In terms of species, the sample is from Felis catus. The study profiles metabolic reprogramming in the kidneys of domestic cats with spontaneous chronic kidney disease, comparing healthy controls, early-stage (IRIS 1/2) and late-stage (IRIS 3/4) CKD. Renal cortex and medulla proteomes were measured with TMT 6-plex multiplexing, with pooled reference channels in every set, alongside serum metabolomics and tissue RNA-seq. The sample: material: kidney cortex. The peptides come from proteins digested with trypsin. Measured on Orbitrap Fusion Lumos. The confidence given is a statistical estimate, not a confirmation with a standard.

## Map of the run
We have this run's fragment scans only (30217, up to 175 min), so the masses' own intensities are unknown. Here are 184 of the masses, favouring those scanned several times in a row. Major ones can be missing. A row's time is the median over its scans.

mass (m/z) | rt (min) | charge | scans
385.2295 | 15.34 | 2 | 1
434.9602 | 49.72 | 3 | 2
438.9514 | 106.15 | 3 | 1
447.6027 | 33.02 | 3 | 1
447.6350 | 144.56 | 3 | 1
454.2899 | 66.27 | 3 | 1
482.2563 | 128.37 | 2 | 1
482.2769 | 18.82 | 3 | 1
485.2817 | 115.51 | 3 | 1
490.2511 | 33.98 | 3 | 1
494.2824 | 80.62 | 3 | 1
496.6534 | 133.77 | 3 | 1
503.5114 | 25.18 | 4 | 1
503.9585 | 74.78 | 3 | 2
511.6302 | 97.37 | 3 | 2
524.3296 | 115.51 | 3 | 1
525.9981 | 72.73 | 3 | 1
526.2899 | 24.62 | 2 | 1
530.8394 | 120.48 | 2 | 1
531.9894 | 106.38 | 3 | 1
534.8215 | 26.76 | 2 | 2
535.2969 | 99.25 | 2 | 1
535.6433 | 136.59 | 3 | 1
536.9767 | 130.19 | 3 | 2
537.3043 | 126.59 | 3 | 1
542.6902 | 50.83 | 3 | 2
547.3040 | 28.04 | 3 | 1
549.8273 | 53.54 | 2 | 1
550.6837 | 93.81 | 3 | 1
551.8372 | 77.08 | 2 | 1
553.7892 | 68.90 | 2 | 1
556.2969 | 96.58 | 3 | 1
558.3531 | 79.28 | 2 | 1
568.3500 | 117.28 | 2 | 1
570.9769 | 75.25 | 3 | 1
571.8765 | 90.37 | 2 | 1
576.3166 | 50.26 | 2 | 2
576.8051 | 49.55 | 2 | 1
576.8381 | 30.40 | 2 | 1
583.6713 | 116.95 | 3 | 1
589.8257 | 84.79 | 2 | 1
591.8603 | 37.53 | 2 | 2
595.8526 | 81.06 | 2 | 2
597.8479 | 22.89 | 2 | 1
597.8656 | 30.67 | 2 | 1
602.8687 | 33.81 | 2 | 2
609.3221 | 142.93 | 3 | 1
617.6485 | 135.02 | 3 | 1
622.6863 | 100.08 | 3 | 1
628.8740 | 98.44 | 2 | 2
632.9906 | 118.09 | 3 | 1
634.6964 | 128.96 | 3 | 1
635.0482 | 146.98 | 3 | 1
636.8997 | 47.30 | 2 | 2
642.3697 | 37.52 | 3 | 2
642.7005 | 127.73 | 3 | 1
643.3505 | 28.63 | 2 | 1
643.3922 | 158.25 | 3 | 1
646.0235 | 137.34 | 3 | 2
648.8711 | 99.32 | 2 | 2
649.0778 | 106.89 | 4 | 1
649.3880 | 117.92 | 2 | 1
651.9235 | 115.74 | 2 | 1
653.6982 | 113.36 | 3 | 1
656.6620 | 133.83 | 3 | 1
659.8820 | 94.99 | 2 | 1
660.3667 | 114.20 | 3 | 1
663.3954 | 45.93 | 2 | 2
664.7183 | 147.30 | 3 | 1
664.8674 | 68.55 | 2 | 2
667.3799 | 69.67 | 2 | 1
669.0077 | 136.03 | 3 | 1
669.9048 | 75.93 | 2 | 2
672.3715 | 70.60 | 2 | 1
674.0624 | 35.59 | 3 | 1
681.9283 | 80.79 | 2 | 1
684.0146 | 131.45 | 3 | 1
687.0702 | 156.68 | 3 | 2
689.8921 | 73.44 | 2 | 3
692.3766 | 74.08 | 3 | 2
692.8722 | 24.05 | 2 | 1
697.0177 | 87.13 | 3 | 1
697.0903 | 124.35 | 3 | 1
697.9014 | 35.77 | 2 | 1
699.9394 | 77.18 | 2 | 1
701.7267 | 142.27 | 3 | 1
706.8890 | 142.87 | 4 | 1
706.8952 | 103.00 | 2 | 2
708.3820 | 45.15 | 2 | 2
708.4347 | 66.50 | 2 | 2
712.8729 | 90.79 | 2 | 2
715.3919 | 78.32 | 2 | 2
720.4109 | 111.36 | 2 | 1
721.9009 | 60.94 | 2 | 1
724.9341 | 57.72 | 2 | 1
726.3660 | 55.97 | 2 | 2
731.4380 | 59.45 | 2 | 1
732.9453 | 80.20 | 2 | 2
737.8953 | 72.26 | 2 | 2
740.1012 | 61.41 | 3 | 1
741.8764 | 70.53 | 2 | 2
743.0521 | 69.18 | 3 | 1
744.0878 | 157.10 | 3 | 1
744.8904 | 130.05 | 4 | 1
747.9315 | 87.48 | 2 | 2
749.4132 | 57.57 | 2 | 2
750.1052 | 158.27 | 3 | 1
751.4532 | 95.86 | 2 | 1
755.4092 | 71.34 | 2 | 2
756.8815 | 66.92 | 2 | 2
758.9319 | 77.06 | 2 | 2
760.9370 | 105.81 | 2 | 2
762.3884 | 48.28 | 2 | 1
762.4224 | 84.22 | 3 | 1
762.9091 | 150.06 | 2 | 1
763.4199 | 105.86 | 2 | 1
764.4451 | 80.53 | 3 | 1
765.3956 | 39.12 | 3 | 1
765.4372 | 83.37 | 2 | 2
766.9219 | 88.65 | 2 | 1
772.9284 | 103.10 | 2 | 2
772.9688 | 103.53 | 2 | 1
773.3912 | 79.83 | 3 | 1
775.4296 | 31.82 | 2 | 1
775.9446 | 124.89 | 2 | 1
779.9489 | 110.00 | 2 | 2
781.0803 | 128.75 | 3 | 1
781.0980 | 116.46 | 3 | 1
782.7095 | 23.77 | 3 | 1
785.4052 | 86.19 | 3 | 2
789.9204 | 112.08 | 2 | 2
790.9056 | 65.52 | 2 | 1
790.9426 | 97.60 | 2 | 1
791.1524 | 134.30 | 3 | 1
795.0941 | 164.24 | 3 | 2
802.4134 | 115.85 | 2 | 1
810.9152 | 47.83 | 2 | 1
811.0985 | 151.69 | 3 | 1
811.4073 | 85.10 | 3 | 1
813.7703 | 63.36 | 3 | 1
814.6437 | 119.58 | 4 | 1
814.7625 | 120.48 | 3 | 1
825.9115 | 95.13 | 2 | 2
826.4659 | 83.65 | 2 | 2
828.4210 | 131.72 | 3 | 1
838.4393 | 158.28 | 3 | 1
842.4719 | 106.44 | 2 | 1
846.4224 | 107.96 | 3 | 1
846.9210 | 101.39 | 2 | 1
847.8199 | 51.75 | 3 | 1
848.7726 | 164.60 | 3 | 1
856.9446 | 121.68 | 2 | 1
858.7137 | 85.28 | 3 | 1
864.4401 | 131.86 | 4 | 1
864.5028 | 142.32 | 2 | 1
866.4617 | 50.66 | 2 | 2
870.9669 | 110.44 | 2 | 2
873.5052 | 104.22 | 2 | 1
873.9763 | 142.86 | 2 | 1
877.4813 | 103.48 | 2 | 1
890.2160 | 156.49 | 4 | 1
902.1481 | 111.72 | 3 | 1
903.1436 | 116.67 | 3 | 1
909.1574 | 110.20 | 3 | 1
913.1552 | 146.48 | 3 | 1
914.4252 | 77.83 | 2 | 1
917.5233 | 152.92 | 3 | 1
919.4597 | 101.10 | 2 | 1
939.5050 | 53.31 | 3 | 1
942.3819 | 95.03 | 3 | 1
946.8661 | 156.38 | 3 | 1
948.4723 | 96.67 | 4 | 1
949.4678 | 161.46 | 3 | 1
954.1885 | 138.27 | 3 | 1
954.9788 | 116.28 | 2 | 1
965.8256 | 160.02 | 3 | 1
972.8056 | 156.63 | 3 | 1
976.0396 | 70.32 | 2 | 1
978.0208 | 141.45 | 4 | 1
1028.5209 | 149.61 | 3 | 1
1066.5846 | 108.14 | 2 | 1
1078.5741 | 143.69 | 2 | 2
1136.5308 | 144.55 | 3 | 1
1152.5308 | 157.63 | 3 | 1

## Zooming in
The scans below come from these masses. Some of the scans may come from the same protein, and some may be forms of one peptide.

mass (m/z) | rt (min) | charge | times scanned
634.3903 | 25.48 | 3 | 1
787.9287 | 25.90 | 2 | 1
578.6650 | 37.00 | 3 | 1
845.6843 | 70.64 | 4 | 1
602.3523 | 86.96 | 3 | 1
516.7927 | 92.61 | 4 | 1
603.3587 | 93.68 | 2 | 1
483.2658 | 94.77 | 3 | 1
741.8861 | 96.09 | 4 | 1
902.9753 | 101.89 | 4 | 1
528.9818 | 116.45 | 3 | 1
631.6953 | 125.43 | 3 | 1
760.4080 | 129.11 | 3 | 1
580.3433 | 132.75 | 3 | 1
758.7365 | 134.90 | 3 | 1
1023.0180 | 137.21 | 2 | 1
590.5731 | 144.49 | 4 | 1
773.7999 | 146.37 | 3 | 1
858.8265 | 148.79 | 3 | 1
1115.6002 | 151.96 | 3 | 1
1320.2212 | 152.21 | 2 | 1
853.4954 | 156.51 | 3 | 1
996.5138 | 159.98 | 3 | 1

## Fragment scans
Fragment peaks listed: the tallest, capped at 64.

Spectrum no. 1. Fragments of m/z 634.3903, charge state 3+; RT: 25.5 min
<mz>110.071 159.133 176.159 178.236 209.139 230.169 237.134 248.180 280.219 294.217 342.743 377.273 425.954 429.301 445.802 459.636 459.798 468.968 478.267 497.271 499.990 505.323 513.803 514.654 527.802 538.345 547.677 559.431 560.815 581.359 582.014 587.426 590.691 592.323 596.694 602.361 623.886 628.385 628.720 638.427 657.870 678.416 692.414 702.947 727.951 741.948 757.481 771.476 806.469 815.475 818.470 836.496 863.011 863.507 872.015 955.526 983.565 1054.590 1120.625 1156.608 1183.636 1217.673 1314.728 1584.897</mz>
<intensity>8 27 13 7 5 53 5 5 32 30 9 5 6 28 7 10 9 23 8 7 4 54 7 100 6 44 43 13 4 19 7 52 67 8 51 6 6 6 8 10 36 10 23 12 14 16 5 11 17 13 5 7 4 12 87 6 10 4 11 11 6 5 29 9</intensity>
Peak assignments: intact tag at 230.169; b1 at 587.426; y9++ at 657.870; b1++ at 294.217; y9 at 1314.728; a1 at 559.431; b6++ at 702.947; b7++ at 771.476; y7 at 1120.625; b5++ at 638.427; y6 at 983.565; b4++ at 459.798; b2++ at 342.743; immonium H at 110.071; p-H2O+++ 13C at 628.720; y4 at 497.271; internal PPHK(tmt)EH at 955.526; p-H2O+++ at 628.385; internal PPHK(tmt)E at 818.470; y8 at 1217.673; y7++ at 560.815
Putative peptide: (tmt)-K(tmt)PPHK(tmt)EHVEL (very strong)

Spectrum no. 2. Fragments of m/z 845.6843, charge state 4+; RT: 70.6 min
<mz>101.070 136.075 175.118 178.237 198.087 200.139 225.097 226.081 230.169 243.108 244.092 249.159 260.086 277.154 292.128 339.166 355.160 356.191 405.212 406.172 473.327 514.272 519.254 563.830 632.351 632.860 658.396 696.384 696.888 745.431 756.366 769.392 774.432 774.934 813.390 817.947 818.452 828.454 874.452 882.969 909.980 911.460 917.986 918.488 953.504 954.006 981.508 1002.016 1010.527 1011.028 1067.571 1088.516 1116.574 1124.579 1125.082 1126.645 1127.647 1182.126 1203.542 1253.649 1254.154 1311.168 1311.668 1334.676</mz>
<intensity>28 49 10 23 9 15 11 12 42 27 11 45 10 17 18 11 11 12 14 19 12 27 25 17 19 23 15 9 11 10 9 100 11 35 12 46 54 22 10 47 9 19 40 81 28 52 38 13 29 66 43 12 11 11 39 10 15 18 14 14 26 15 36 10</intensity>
Peak assignments: y8 at 769.392; y16++ 13C at 918.488; y18++ 13C at 1011.028; y14++ 13C at 818.452; y17++ 13C at 954.006; immonium Y at 136.075; y14++ at 817.947; a2 at 249.159; intact tag at 230.169; y16++ at 917.986; y18++ at 1010.527; y17++ at 953.504; immonium Q at 101.070; internal QGG at 243.108; y5 at 514.272; b4 at 519.254; internal YQN at 406.172; b2 at 277.154; y9++ at 563.830; b3 at 405.212; y18-NH3++ at 1002.016; internal QNI at 356.191; y11++ 13C at 696.888; y13++ at 774.432; y20++ at 1124.579; y9 at 1126.645; internal DGS at 260.086; y1 at 175.118; y11++ at 696.384
Putative peptide: IYQNIQDGSLDLNAAESGVQHK(tmt)PSAPQGGR (very strong)

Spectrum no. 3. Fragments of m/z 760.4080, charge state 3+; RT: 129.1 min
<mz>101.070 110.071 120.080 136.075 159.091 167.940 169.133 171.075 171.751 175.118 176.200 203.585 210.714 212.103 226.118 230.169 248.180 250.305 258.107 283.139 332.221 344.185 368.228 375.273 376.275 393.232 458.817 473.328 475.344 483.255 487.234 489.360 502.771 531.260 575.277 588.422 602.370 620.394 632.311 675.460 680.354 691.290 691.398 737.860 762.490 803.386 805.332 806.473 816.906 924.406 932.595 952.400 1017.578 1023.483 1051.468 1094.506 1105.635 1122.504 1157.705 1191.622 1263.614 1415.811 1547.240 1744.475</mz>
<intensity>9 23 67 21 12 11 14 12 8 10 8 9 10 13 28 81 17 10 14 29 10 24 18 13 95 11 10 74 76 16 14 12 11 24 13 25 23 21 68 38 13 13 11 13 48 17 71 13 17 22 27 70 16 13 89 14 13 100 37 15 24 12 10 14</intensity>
Peak assignments: b8 at 1122.504; y1 at 376.275; b7 at 1051.468; intact tag at 230.169; y2 at 475.344; b5 at 805.332; b6 at 952.400; immonium F at 120.080; y5 at 762.490; y4 at 675.460; y9 at 1157.705; internal PQG at 283.139; internal PQ at 226.118; y7 at 932.595; y3 at 588.422; b3 at 531.260; a6 at 924.406; internal PQGLS at 483.255; a8 at 1094.506; b4 at 691.290; immonium Q at 101.070
Putative peptide: (tmt)-EGDC(cam)NFVAPQGLSSIVK(tmt) (very strong)

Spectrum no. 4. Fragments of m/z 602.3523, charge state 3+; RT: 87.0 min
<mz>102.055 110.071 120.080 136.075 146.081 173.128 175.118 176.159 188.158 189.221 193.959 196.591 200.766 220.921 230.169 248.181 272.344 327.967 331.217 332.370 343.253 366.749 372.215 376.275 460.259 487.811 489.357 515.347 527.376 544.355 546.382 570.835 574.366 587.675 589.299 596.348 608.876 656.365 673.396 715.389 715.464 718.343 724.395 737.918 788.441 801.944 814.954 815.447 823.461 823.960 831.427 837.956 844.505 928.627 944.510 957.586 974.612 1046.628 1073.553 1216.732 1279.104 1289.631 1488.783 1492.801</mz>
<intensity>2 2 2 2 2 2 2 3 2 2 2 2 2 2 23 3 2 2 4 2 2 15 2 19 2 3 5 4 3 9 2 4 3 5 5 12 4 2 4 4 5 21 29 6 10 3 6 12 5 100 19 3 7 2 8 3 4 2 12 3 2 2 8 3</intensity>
Peak assignments: intact tag at 230.169; b4 at 718.343; b5 at 831.427; y1 at 376.275; y4++ at 366.749; p-H2O+++ at 596.348; b7 at 1073.553; y7++ at 544.355; b6 at 944.510; y5-NH3 at 844.505; y10++ at 737.918; y4-NH3 at 715.464; b3 at 589.299; b10++ at 715.389; y6 at 974.612; y2-NH3 at 515.347; y9++ at 673.396; y8++ at 608.876; b1 at 331.217; y8 at 1216.732; y6++ at 487.811; y6-NH3 at 957.586; b2 at 460.259; immonium E at 102.055
Putative peptide: (tmt)-TEEELLEISRK(tmt) (very strong)

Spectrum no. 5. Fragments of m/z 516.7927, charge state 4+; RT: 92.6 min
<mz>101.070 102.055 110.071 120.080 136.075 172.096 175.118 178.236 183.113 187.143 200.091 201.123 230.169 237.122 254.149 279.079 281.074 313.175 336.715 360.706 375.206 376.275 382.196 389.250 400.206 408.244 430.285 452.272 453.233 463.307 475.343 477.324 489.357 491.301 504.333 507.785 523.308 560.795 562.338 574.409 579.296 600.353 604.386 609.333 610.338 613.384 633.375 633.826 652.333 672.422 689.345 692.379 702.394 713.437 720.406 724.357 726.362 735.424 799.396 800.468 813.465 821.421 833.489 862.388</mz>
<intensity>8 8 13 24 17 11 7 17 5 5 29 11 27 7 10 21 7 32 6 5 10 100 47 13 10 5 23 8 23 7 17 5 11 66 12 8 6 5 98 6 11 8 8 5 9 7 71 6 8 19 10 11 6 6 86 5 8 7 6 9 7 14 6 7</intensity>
Peak assignments: y1 at 376.275; intact tag at 230.169; y4 at 672.422; immonium Y at 136.075; b5 at 821.421; y2 at 504.333; b4 at 692.379; b3 at 579.296; immonium Q at 101.070; immonium E at 102.055; y4++ at 336.715
Putative peptide: (tmt)-EGYLQ(deam)IGATTQPAQK(tmt) (weak); (tmt)-EGYLQIGATTQPAQK(tmt) selected as M+1 (very weak)
Deamidation and a 13C precursor both add about 1 Da.

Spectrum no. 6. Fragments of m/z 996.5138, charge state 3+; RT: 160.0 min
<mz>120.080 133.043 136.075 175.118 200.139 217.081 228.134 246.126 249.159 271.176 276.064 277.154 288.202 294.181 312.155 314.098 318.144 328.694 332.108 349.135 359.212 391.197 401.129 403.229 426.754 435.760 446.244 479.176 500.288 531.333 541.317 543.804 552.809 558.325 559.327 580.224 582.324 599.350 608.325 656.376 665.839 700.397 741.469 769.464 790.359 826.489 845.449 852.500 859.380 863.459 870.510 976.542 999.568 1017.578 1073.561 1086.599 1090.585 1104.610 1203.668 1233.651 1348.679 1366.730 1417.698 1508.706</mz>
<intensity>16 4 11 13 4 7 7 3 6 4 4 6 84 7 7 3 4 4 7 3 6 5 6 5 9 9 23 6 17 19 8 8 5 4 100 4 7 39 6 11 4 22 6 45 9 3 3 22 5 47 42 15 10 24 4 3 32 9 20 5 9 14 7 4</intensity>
Peak assignments: b3 at 559.327; y2 at 288.202; y7 at 863.459; b5 at 769.464; b6 at 870.510; y5 at 599.350; y9 at 1090.585; b7 at 1017.578; b2 at 446.244; y6 at 700.397; b6-H2O at 852.500; y10 at 1203.668; a3 at 531.333; immonium F at 120.080; y8 at 976.542; y11 at 1366.730; y1 at 175.118; immonium Y at 136.075; b4 at 656.376; b7-H2O at 999.568; b8 at 1104.610; b10 at 1348.679; b3-H2O at 541.317; internal PVD at 312.155; y5-NH3 at 582.324; internal LN at 228.134; internal SE at 217.081; internal SED at 332.108; internal LY-CO at 249.159; b1 at 359.212; internal LY at 277.154; a5 at 741.469; internal FSED at 479.176; y3 at 403.229; b9 at 1233.651; internal YLN at 391.197; b11 at 1508.706; y2-NH3 at 271.176; immonium C(cam) at 133.043; internal LN-CO at 200.139; y9-NH3 at 1073.561; internal DC(cam) at 276.064; internal SED-H2O at 314.098; b8-H2O at 1086.599; y7-H2O at 845.449
Putative peptide: (tmt)-ESIPLTFSEDC(cam)LYLNIYTPVDLR (very strong)

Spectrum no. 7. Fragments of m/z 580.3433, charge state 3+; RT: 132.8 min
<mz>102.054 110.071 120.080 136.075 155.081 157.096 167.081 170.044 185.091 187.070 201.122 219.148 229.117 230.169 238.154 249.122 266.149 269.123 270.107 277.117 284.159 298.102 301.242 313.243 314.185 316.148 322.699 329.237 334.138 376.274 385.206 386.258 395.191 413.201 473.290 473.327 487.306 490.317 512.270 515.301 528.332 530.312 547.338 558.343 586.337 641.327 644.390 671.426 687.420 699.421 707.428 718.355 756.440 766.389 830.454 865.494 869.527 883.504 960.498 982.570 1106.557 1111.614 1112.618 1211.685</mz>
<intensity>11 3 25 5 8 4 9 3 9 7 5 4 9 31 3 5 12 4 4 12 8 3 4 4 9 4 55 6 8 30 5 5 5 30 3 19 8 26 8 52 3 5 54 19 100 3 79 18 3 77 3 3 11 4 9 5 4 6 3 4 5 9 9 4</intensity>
Peak assignments: intact tag at 230.169; y1 at 376.274; immonium F at 120.080; y2 at 473.327; b5 at 756.440; immonium E at 102.054; y7 at 1112.618; immonium Y at 136.075; b6 at 869.527; y8 at 1211.685; b3 at 528.332; y4 at 707.428
Putative peptide: (tmt)-GIQVEIYSFPK(tmt) (strong)

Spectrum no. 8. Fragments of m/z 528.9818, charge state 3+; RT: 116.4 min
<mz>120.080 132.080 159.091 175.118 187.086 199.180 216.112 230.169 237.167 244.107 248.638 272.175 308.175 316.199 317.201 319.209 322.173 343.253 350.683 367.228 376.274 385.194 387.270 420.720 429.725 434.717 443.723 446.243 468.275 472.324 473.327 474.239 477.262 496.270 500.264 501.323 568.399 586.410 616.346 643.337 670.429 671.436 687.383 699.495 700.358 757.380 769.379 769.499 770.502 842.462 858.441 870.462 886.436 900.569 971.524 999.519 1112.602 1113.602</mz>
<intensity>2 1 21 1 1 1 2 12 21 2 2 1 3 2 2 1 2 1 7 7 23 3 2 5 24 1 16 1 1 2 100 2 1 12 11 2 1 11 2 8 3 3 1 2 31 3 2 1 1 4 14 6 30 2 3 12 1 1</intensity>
Peak assignments: y2 at 473.327; b4 at 700.358; b5 at 886.436; y1 at 376.274; y2++ at 237.167; immonium W at 159.091; b5++ at 443.723; a5 at 858.441; b6 at 999.519; intact tag at 230.169; b2 at 496.270; b6++ at 500.264; y3 at 586.410; b3 at 643.337; b4++ at 350.683; b1 at 367.228; a6 at 971.524; internal GW at 244.107; y4 at 699.495; internal GW-CO at 216.112; b3++ at 322.173; immonium F at 120.080; b2++ at 248.638; b5-H2O++ at 434.717; b7 13C at 1113.602; y3-H2O at 568.399; a2 at 468.275; b7 at 1112.602
Putative peptide: (tmt)-HEFGWLLPK(tmt) (very strong)

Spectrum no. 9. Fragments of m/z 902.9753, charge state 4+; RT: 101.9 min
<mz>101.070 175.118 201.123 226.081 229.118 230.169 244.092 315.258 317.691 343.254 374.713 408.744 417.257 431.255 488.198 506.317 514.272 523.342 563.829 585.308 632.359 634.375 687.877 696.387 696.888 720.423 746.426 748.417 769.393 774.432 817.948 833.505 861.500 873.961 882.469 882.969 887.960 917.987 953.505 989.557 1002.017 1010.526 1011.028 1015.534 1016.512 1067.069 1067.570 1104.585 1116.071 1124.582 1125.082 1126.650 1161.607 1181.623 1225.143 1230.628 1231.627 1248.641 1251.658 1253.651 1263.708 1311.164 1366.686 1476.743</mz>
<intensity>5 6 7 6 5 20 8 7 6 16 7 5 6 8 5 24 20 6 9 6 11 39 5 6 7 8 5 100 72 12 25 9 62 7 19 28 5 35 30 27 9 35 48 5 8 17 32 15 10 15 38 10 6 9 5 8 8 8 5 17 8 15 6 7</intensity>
Against scan 2, this peptide measures about 229.16 Da heavier. The peaks in common include scan 2's y9++, y11++, y13++, y14++, y16++, y17++, y18++ and y20++. Shifted by that mass: that scan's b2 to 506.317, b3 to 634.375, b4 to 748.417.
Peak assignments: b4 at 748.417; y8 at 769.393; b5 at 861.500; y18++ 13C at 1011.028; b3 at 634.375; y20++ 13C at 1125.082; y18++ at 1010.526; y16++ at 917.987; y19++ 13C at 1067.570; y17++ at 953.505; y15++ 13C at 882.969; b6 at 989.557; y14++ at 817.948; b2 at 506.317; intact tag at 230.169; y5 at 514.272; y15++ at 882.469; y19++ at 1067.069; b1 at 343.254; b7 at 1104.585; y20++ at 1124.582; y13++ at 774.432; y10++ at 632.359; y9 at 1126.650; y20-NH3++ at 1116.071; y9++ at 563.829; y18-NH3++ at 1002.017; a5 at 833.505; a4 at 720.423; b9 at 1248.641; y10 at 1263.708; b9-H2O 13C at 1231.627; internal QD at 244.092; b9-H2O at 1230.628; internal SL at 201.123; y15-NH3++ at 873.961; b11 at 1476.743; y11++ 13C at 696.888; a1 at 315.258; b8 at 1161.607; y11++ at 696.387; y1 at 175.118; y6 at 585.308; y11-NH3++ at 687.877; immonium Q at 101.070; internal LD at 229.118
Putative peptide: (tmt)-IYQNIQDGSLDLNAAESGVQHK(tmt)PSAPQGGR (very strong)

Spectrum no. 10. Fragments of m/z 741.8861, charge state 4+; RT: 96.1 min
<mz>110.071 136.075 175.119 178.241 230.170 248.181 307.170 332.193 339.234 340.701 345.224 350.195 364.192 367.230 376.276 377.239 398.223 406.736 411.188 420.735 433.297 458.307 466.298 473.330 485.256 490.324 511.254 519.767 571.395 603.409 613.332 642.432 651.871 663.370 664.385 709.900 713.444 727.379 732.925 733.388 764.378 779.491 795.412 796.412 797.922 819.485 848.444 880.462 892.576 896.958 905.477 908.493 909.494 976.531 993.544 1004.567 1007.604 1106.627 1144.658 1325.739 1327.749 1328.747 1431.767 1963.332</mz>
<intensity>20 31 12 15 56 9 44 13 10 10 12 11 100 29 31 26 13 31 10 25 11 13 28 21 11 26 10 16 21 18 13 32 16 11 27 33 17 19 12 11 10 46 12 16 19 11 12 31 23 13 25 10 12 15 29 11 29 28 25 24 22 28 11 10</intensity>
Peak assignments: b4++ at 364.192; intact tag at 230.170; y7 at 779.491; b3++ at 307.170; y6 at 642.432; immonium Y at 136.075; y9 at 1007.604; b1 at 367.230; b2 at 466.298; b5++ at 420.735; y16++ at 905.477; y10 at 1144.658; y8 at 892.576; y5 at 571.395; immonium H at 110.071; y14++ at 797.922; b4 at 727.379; b7-H2O++ at 519.767; y12++ at 651.871; y16-NH3++ at 896.958; b3 at 613.332; y4 at 458.307; y3 at 345.224; y15++ at 848.444; y1 at 175.119; b6++ at 485.256; y13 at 1431.767; a1 at 339.234
Putative peptide: (tmt)-HVM(ox)NLESVNTYEGTHDIHALILGR (very strong)
Likely interfering peptide: (tmt)-FLLSESGSGK(tmt) (2+, m/z 741.93): y1 at 376.276; y2 at 433.297; b2 at 490.324; b3 at 603.409; y5 at 664.385; b5 at 819.485; y7 at 880.462; y8 at 993.544; y9 at 1106.627

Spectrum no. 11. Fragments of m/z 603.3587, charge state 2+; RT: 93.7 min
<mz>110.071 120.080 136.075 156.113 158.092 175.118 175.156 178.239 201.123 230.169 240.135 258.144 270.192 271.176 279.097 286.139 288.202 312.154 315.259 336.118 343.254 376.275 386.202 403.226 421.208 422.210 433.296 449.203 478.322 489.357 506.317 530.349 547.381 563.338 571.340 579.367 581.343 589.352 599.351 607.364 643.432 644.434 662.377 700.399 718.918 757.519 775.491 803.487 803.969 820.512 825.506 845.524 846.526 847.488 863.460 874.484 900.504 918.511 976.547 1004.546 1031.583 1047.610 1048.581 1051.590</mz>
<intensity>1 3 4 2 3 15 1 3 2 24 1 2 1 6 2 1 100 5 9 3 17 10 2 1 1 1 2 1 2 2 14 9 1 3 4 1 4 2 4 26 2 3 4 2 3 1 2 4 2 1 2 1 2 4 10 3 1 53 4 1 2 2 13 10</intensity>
Relative to scan 6, this peptide measures about 1781.82 Da lighter. Recurring here: scan 6's y1, y2, y3, y5, y6 and y7.
Peak assignments: y2 at 288.202; b6 at 918.511; b3 at 607.364; intact tag at 230.169; b1 at 343.254; y1 at 175.118; b2 at 506.317; y7 at 863.460; a1 at 315.259; y2-NH3 at 271.176; internal PVD at 312.154; b5 at 803.487; y5-H2O at 581.343; immonium Y at 136.075; y5 at 599.351; y1-NH3 at 158.092; y3-NH3 at 386.202; y6 at 700.399; a5 at 775.491; a2 at 478.322; b3-H2O at 589.352; a3 at 579.367; b6-H2O at 900.504; y3 at 403.226; y2-H2O at 270.192
Putative peptide: (tmt)-IYTPVDLR (very strong)

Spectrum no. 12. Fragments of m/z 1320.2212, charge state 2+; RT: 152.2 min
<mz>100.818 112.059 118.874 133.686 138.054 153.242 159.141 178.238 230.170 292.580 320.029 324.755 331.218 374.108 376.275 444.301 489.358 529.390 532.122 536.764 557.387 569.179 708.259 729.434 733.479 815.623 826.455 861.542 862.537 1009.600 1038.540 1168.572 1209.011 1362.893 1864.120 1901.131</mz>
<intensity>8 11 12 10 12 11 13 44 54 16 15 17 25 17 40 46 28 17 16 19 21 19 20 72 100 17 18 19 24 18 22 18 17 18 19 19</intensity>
Peak assignments: y4 at 733.479; b5 at 729.434; intact tag at 230.170; b2 at 444.301; y1 at 376.275; y2 at 489.358; b1 at 331.218; b8 at 1038.540; b3 at 557.387; y6 at 861.542; a3 at 529.390
Putative peptide: (tmt)-TLIGDHGDELYSVFGAPFLK(tmt) selected as M+2 (strong)

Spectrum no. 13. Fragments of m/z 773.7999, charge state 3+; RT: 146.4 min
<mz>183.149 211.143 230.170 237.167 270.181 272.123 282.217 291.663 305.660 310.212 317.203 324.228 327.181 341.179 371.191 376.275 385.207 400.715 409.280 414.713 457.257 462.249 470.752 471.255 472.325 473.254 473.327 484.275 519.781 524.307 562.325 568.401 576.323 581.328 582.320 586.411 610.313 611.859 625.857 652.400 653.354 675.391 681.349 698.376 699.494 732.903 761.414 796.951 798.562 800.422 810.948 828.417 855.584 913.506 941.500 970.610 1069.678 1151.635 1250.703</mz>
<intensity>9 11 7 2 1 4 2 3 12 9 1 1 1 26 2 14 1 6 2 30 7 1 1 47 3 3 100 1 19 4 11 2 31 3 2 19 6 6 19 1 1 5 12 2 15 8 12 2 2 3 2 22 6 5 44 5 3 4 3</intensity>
Peak assignments: y2 at 473.327; b6++ at 471.255; b6 at 941.500; b8++ at 576.323; b5++ at 414.713; b4++ at 341.179; b5 at 828.417; b9++ at 625.857; b7++ at 519.781; y3 at 586.411; y4 at 699.494; y1 at 376.275; b3++ at 305.660; b4 at 681.349; b12++ at 761.414; internal LP at 211.143; internal LP-CO at 183.149; internal PIV at 310.212; b11++ at 732.903; intact tag at 230.170; y6 at 855.584; b3 at 610.313; b10++ at 675.391; a6 at 913.506; y7 at 970.610; b8 at 1151.635; internal VDG at 272.123; internal PIVVD at 524.307; internal PIVVDG at 581.328; b2 at 473.254; y8 at 1069.678; a5 at 800.422; b9 at 1250.703; a3 at 582.320; internal VVDG at 371.191; y5 at 798.562; b13++ at 810.948; y3-H2O at 568.401; y2++ at 237.167; internal PIVV at 409.280; a4 at 653.354; internal DGVL at 385.207; internal GVL at 270.181; b6-H2O++ at 462.249; internal LPI at 324.228
Putative peptide: (tmt)-ENHAFLPIVVDGVLLPK(tmt) (very strong)

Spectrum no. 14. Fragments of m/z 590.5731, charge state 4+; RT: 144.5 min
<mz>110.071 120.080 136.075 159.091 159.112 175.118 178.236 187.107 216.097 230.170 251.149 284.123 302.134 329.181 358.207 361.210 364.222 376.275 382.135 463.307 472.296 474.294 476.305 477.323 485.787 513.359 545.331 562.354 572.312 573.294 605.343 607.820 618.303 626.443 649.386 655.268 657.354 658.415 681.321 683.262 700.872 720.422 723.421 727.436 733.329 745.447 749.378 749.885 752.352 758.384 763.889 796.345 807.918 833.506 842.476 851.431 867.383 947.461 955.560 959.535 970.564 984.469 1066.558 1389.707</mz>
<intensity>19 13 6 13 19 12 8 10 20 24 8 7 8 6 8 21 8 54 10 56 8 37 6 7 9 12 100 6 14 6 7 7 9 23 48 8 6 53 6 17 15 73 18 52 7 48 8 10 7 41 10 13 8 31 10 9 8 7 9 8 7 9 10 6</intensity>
Peak assignments: b3 at 545.331; y4 at 720.422; y2 at 463.307; y1 at 376.275; b4 at 658.415; b5-H2O at 727.436; b5 at 745.447; y3 at 649.386; y11++ at 758.384; b2 at 474.294; y5 at 833.506; intact tag at 230.170; b1 at 361.210; immonium H at 110.071; internal SV-CO at 159.112; y10++ at 700.872; immonium W at 159.091; internal SV at 187.107; y11-H2O++ 13C at 749.885; internal EDH at 382.135; b12++ at 763.889; y6++ at 485.787; y13++ at 851.431; y11-H2O++ at 749.378; internal SVD at 302.134; y12++ at 807.918; b7 at 959.535; internal HL at 251.149; y8++ at 607.820; y6 at 970.564; internal SVD-H2O at 284.123; b11 at 1389.707; y9++ at 657.354
Putative peptide: (tmt)-MIALSVDSVEDHLAWSK(tmt) (very strong)

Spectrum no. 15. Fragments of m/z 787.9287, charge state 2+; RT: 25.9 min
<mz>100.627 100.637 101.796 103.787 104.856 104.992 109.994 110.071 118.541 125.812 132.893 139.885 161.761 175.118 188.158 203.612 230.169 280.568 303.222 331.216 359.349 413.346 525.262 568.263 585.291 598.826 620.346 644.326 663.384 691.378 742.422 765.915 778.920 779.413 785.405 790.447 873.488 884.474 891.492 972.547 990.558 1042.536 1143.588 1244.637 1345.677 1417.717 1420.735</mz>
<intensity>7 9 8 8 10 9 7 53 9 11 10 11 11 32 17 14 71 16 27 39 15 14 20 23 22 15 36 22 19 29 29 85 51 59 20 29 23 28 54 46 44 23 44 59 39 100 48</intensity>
Peak assignments: intact tag at 230.169; y11 at 1244.637; p-NH3++ at 779.413; b7 at 891.492; immonium H at 110.071; p-H2O++ at 778.920; b8-H2O at 972.547; y10 at 1143.588; b8 at 990.558; b1 at 331.216; b4 at 620.346; y1 at 175.118; b5 at 691.378; b6 at 790.447; y7 at 884.474; a1 at 303.222; y4-NH3 at 568.263; b7-H2O at 873.488; y9 at 1042.536; b10++ at 644.326; y4 at 585.291; y6 at 785.405; a5 at 663.384
Putative peptide: (tmt)-TTTSAVTVHC(cam)LR (very strong)

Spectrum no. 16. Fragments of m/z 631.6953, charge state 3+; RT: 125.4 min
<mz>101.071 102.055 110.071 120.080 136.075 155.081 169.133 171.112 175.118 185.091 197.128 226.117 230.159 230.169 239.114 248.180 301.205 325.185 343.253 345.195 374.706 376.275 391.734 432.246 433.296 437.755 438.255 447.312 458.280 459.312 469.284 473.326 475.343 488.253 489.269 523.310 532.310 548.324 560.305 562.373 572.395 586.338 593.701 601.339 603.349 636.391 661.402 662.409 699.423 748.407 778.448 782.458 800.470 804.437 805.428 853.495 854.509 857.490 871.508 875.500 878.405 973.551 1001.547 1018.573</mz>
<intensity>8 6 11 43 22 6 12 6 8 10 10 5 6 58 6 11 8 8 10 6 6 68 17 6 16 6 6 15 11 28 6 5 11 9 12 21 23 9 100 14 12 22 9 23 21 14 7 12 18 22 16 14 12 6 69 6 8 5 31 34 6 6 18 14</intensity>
Peak assignments: y1 at 376.275; intact tag at 230.169; immonium F at 120.080; y6 at 875.500; b6 at 871.508; b3 at 586.338; b4 at 699.423; b7-NH3 at 1001.547; y5 at 778.448; b5-H2O at 782.458; b7 at 1018.573; y3 at 562.373; b5 at 800.470; b2 at 458.280; y2 at 475.343; immonium Q at 101.071; y6++ at 438.255; b1 at 345.195; b6-H2O at 853.495; immonium E at 102.055; y6-H2O at 857.490
Putative peptide: (tmt)-DIQLTAFPSESVK(tmt) (very strong)

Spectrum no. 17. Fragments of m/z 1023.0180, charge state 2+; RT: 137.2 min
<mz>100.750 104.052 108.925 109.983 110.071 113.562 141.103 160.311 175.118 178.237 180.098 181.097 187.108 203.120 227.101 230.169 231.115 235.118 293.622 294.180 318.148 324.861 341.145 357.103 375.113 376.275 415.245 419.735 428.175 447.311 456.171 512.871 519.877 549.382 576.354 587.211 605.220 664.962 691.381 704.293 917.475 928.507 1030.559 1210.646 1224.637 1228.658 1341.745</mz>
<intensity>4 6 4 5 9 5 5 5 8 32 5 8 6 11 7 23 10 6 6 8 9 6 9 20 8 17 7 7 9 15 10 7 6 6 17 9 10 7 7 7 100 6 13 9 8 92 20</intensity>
Peak assignments: y6 at 917.475; y9 at 1228.658; intact tag at 230.169; y10 at 1341.745; b4-H2O at 357.103; y1 at 376.275; y3 at 576.354; y2 at 447.311; y7 at 1030.559; internal VM-CO at 203.120; b6 at 605.220; b5-H2O at 456.171; internal VM at 231.115; internal SVM at 318.148; b6-H2O at 587.211; y9-H2O at 1210.646; b4 at 375.113; b7 at 704.293; y4 at 691.381; internal PE at 227.101; internal SV at 187.108; immonium M at 104.052
Putative peptide: DGDSVMVLPTIPEDEAK(tmt) (very strong)

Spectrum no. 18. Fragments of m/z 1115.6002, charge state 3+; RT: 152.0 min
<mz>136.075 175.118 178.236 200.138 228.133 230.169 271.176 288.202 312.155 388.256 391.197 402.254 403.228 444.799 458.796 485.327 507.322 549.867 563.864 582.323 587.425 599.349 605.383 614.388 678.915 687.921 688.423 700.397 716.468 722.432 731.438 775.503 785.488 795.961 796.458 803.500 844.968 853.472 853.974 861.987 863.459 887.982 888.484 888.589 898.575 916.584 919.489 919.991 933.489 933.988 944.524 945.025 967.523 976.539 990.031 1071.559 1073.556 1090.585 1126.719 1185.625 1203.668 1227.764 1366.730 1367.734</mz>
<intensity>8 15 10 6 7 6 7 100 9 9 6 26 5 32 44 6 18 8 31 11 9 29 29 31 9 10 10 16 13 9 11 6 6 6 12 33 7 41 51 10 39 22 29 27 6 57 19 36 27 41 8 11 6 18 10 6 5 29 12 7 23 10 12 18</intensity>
Against scan 6, this peptide measures about 357.26 Da heavier. Recurring here: scan 6's y3, y5, y6, y7, y8, y9, y10 and y11. Shifted by that mass: scan 6's b1 to 716.468 (b2 here), b2 to 803.500 (b3 here), b3 to 916.584 (b4 here), b5 to 1126.719 (b6 here), b6 to 1227.764 (b7 here).
Peak assignments: y2 at 288.202; b4 at 916.584; b11++ 13C at 853.974; b4++ at 458.796; b11++ at 853.472; b12++ 13C at 933.988; y7 at 863.459; b3 at 803.500; b6++ at 563.864; b7++ at 614.388; b7-H2O++ at 605.383; y5 at 599.349; y9 at 1090.585; a4 at 888.589; b12++ at 933.489; b3++ at 402.254; y10 at 1203.668; b5++ at 507.322; y11 13C at 1367.734; y8 at 976.539; y6 at 700.397; y1 at 175.118; b2 at 716.468; y11 at 1366.730; b6 at 1126.719; b9++ at 731.438; y5-NH3 at 582.323; b13++ at 990.031; b8++ 13C at 688.423; b8++ at 687.921; b7 at 1227.764; b9-H2O++ at 722.432; internal PVD at 312.155; b1 at 587.425; b8-H2O++ at 678.915; immonium Y at 136.075; y2-NH3 at 271.176; internal LN at 228.133; intact tag at 230.169; b4-H2O at 898.575; b14++ at 1071.559; internal LN-CO at 200.138; a3 at 775.503; internal YLN at 391.197; b3-H2O at 785.488; b10++ at 795.961; y3 at 403.228; y9-NH3 at 1073.556
Putative peptide: (tmt)-K(tmt)ESIPLTFSEDC(cam)LYLNIYTPVDLR (very strong)

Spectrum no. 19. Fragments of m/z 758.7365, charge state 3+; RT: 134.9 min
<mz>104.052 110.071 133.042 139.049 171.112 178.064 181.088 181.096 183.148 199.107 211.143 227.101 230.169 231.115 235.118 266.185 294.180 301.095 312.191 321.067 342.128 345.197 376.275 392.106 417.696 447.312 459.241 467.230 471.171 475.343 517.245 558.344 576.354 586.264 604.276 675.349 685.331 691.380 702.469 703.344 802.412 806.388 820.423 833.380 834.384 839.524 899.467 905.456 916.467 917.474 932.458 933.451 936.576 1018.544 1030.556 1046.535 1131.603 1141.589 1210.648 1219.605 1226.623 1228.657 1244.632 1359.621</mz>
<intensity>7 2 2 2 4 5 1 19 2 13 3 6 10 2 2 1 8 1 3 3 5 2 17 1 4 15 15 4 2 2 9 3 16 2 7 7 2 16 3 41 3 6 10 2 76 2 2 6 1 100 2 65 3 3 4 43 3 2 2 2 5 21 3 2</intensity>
Compared with scan 17, the neutral mass is about 229.17 Da heavier. The peaks in common include scan 17's y1, y2, y3, y4, y6, y7 and y9. Moved by the same mass: that scan's b4 to 604.276, b6 to 834.384, b7 to 933.451.
Peak assignments: y6 at 917.474; b6 at 834.384; b7 at 933.451; b8 at 1046.535; b5 at 703.344; y9 at 1228.657; internal PT-H2O at 181.096; y1 at 376.275; y4 at 691.380; y3 at 576.354; y2 at 447.312; y6++ at 459.241; internal PT at 199.107; y5 at 820.423; intact tag at 230.169; b3 at 517.245; internal LPT-H2O at 294.180; a5 at 675.349; immonium M at 104.052; b4 at 604.276; a7 at 905.456; a6 at 806.388; internal PE at 227.101; b10-H2O at 1226.623; internal PED at 342.128; y7 at 1030.556; internal PT-CO at 171.112; internal LP at 211.143; y5-H2O at 802.412; internal LPT at 312.191; a8 at 1018.544; b10 at 1244.632; y8 at 1131.603; y3-H2O at 558.344; b5-H2O at 685.331; y9-H2O at 1210.648; internal LP-CO at 183.148; b4-H2O at 586.264; y6-H2O at 899.467; internal PEDE at 471.171; b1 at 345.197; internal VM at 231.115
Putative peptide: (tmt)-DGDSVMVLPTIPEDEAK(tmt) (very strong)

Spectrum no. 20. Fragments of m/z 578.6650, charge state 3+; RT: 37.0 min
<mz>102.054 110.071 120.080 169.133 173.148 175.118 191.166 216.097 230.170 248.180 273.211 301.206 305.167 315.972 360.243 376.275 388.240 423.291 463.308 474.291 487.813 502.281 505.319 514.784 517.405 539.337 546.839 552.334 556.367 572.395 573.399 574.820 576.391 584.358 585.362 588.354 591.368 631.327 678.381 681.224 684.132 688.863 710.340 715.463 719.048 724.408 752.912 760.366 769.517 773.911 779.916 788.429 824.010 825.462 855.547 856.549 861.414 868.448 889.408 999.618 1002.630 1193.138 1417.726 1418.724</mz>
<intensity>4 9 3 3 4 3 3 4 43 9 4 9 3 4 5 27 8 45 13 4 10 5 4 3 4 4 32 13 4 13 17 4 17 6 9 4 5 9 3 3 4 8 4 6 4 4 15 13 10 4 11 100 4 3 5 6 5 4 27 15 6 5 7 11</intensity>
Peak assignments: y5++ at 423.291; intact tag at 230.170; b7 at 889.408; y1 at 376.275; y3 at 576.391; b6 at 760.366; y2 at 463.308; y7++ at 552.334; y6++ at 487.813; b5 at 631.327; y4-NH3 at 715.463; b4 at 502.281; a7 at 861.414; immonium E at 102.054; internal GAS at 216.097
Putative peptide: (tmt)-GGASEEEIRLSK(tmt) (very strong)

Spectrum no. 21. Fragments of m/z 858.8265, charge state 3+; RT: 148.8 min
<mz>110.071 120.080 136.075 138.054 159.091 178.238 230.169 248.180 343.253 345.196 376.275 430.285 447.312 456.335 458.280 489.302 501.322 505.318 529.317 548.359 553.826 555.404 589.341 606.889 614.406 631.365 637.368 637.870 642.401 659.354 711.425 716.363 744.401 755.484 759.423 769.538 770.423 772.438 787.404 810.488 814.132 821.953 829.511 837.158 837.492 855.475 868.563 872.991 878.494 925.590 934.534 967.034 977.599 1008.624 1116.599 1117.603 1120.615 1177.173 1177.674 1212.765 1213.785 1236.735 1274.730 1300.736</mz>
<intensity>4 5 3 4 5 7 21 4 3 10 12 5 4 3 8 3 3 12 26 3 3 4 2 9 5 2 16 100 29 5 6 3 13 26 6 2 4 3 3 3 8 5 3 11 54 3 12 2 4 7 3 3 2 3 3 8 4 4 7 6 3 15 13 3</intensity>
Peak assignments: y7++ at 637.870; p-CH4SO+++ at 837.492; b4 at 642.401; b5 at 755.484; b3 at 529.317; intact tag at 230.169; b10-CH4SO at 1236.735; y7 at 1274.730; b6 at 868.563; y1 at 376.275; y2 at 505.318; b1 at 345.196; b2 at 458.280; b7 at 925.590; y6 at 1177.674; a2 at 430.285; a4 at 614.406; internal PAEK(tmt)D at 770.423; y4++ at 489.302; y13++ at 967.034; b8-CH4SO at 1008.624; y5++ at 553.826; a3 at 501.322; b10 at 1300.736; y6++ at 589.341; y4 at 977.599
Putative peptide: (tmt)-DLAILLGM(ox)LDPAEK(tmt)DEK(tmt) (very strong)

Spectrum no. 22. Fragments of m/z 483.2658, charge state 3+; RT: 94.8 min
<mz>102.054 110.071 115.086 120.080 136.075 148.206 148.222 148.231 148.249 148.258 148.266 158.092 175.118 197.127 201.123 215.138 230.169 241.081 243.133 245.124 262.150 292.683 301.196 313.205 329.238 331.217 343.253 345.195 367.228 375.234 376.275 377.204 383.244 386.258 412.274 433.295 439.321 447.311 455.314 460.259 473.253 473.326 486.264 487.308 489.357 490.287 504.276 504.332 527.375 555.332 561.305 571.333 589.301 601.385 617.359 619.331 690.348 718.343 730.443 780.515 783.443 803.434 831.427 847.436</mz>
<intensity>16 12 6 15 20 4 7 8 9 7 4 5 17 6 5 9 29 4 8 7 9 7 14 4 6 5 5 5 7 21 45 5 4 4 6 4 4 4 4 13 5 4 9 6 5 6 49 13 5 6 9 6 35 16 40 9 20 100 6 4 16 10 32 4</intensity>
Relative to scan 4, the neutral mass is about 357.26 Da lighter. The peaks in common include scan 4's b1, b2, b3, b4 and b5. Shifted by that mass: that scan's y6 to 617.359 (y5 here).
Peak assignments: b4 at 718.343; y4 at 504.276; y5 at 617.359; b3 at 589.301; b5 at 831.427; intact tag at 230.169; y3 at 375.234; a4 at 690.348; y1 at 175.118; immonium E at 102.054; b2 at 460.259; a5 at 803.434; a3 at 561.305; internal EL-CO at 215.138; y4-H2O at 486.264; y2 at 262.150; internal EL at 243.133; y2-NH3 at 245.124; y6 at 730.443; y1-NH3 at 158.092; b1 at 331.217; internal IS at 201.123
Putative peptide: (tmt)-TEEELLEISR (very strong)

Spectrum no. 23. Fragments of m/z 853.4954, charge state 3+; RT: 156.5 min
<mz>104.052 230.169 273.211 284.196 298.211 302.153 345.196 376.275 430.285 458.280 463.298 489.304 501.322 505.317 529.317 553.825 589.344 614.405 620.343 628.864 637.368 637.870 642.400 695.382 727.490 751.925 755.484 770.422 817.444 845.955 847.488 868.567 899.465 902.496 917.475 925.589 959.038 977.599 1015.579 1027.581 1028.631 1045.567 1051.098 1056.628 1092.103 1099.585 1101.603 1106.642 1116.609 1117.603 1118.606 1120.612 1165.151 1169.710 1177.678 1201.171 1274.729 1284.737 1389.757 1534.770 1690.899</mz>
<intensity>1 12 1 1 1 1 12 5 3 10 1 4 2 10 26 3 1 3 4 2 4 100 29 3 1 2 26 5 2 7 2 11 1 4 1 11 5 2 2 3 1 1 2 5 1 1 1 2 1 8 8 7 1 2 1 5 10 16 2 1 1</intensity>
Relative to scan 21, the neutral mass is about 15.99 Da lighter. Recurring here: that scan's y2, y4, y4++, y5++, y6, y6++, y7 and y7++. Shifted by that mass, divided by the ion's charge: scan 21's b10 to 1284.737, y13++ to 959.038.
Peak assignments: y7++ at 637.870; b4 at 642.400; b3 at 529.317; b5 at 755.484; b10 at 1284.737; intact tag at 230.169; b1 at 345.196; b6 at 868.567; b7 at 925.589; y2 at 505.317; y7 at 1274.729; b2 at 458.280; y11++ at 845.955; internal PAEK(tmt)D at 770.422; y1 at 376.275; y13++ at 959.038; b8 at 1056.628; y12++ at 902.496; y4++ at 489.304; y3 at 620.343; a2 at 430.285; a4 at 614.405; y8++ at 695.382; y5++ at 553.825; b15++ at 1027.581; a3 at 501.322; y8 at 1389.757; y7-H2O++ at 628.864; y4 at 977.599; y9++ at 751.925; b9 at 1169.710; y14++ at 1015.579; y15++ at 1051.098; y10++ at 817.444; p-H2O+++ at 847.488; y5 at 1106.642; internal PAEK(tmt)DE at 899.465; y11 at 1690.899; a5 at 727.490; internal LAI at 298.211; y6++ at 589.344; y6 at 1177.678; a8 at 1028.631; internal LLG at 284.196; immonium M at 104.052; b16++ at 1092.103; internal LGM at 302.153
Putative peptide: (tmt)-DLAILLGMLDPAEK(tmt)DEK(tmt) (very strong)

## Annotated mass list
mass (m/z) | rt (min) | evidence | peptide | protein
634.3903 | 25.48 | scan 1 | (tmt)-K(tmt)PPHK(tmt)EHVEL | CES-K1
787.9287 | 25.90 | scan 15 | (tmt)-TTTSAVTVHC(cam)LR | CES-K1
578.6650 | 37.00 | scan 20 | (tmt)-GGASEEEIRLSK(tmt) | CES-K1
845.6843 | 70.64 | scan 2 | IYQNIQDGSLDLNAAESGVQHK(tmt)PSAPQGGR | Ras-related protein Rab-14 (A0ABI7X389)
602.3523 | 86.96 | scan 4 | (tmt)-TEEELLEISRK(tmt) | CES-K1
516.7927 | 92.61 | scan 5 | (tmt)-EGYLQ(deam)IGATTQPAQK(tmt) (only a guess) | CES-K1, if the peptide is right
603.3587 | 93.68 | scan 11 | (tmt)-IYTPVDLR | CES-K1
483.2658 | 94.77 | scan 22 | (tmt)-TEEELLEISR | CES-K1
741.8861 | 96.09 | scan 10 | (tmt)-HVM(ox)NLESVNTYEGTHDIHALILGR | GCDH
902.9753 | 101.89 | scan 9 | (tmt)-IYQNIQDGSLDLNAAESGVQHK(tmt)PSAPQGGR | Ras-related protein Rab-14 (A0ABI7X389)
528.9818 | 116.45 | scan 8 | (tmt)-HEFGWLLPK(tmt) | CES-K1
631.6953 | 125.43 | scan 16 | (tmt)-DIQLTAFPSESVK(tmt) | VCAM1
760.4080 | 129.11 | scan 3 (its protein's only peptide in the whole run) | (tmt)-EGDC(cam)NFVAPQGLSSIVK(tmt) | RNLS (rests on one peptide)
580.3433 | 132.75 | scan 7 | (tmt)-GIQVEIYSFPK(tmt) | VCAM1
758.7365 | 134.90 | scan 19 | (tmt)-DGDSVMVLPTIPEDEAK(tmt) | PRDX6
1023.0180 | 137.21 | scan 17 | DGDSVMVLPTIPEDEAK(tmt) | PRDX6
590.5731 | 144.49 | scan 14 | (tmt)-MIALSVDSVEDHLAWSK(tmt) | PRDX6
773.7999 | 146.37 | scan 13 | (tmt)-ENHAFLPIVVDGVLLPK(tmt) | CES-K1
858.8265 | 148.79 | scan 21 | (tmt)-DLAILLGM(ox)LDPAEK(tmt)DEK(tmt) | PRDX6
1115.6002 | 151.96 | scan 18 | (tmt)-K(tmt)ESIPLTFSEDC(cam)LYLNIYTPVDLR | CES-K1
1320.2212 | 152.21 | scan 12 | (tmt)-TLIGDHGDELYSVFGAPFLK(tmt) selected as M+2 | CES-K1
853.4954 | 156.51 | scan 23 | (tmt)-DLAILLGMLDPAEK(tmt)DEK(tmt) | PRDX6
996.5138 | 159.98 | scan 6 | (tmt)-ESIPLTFSEDC(cam)LYLNIYTPVDLR | CES-K1

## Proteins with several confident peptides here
- Scans 1, 4, 6, 8, 11, 12, 13, 15, 18, 20 and 22: 11 peptides of Carboxylic ester hydrolase (CES-K1, Q766D7). These scans cover residues 106-129, 276-287, 290-300, 314-330, 353-361, 462-493 and 557-566 of its 566 residues. Scan 5 may belong here too.
- Scans 7 and 16: 2 peptides of Ig-like domain-containing protein (VCAM1, A0ABI7Z2Z2). These scans cover residues 164-174 and 659-671 of its 796 residues.
- Scans 14, 17, 19, 21 and 23: 3 peptides of Peroxiredoxin-6 (PRDX6, A0ABI7WDJ7). These scans cover residues 68-84, 109-125 and 183-199 of its 224 residues.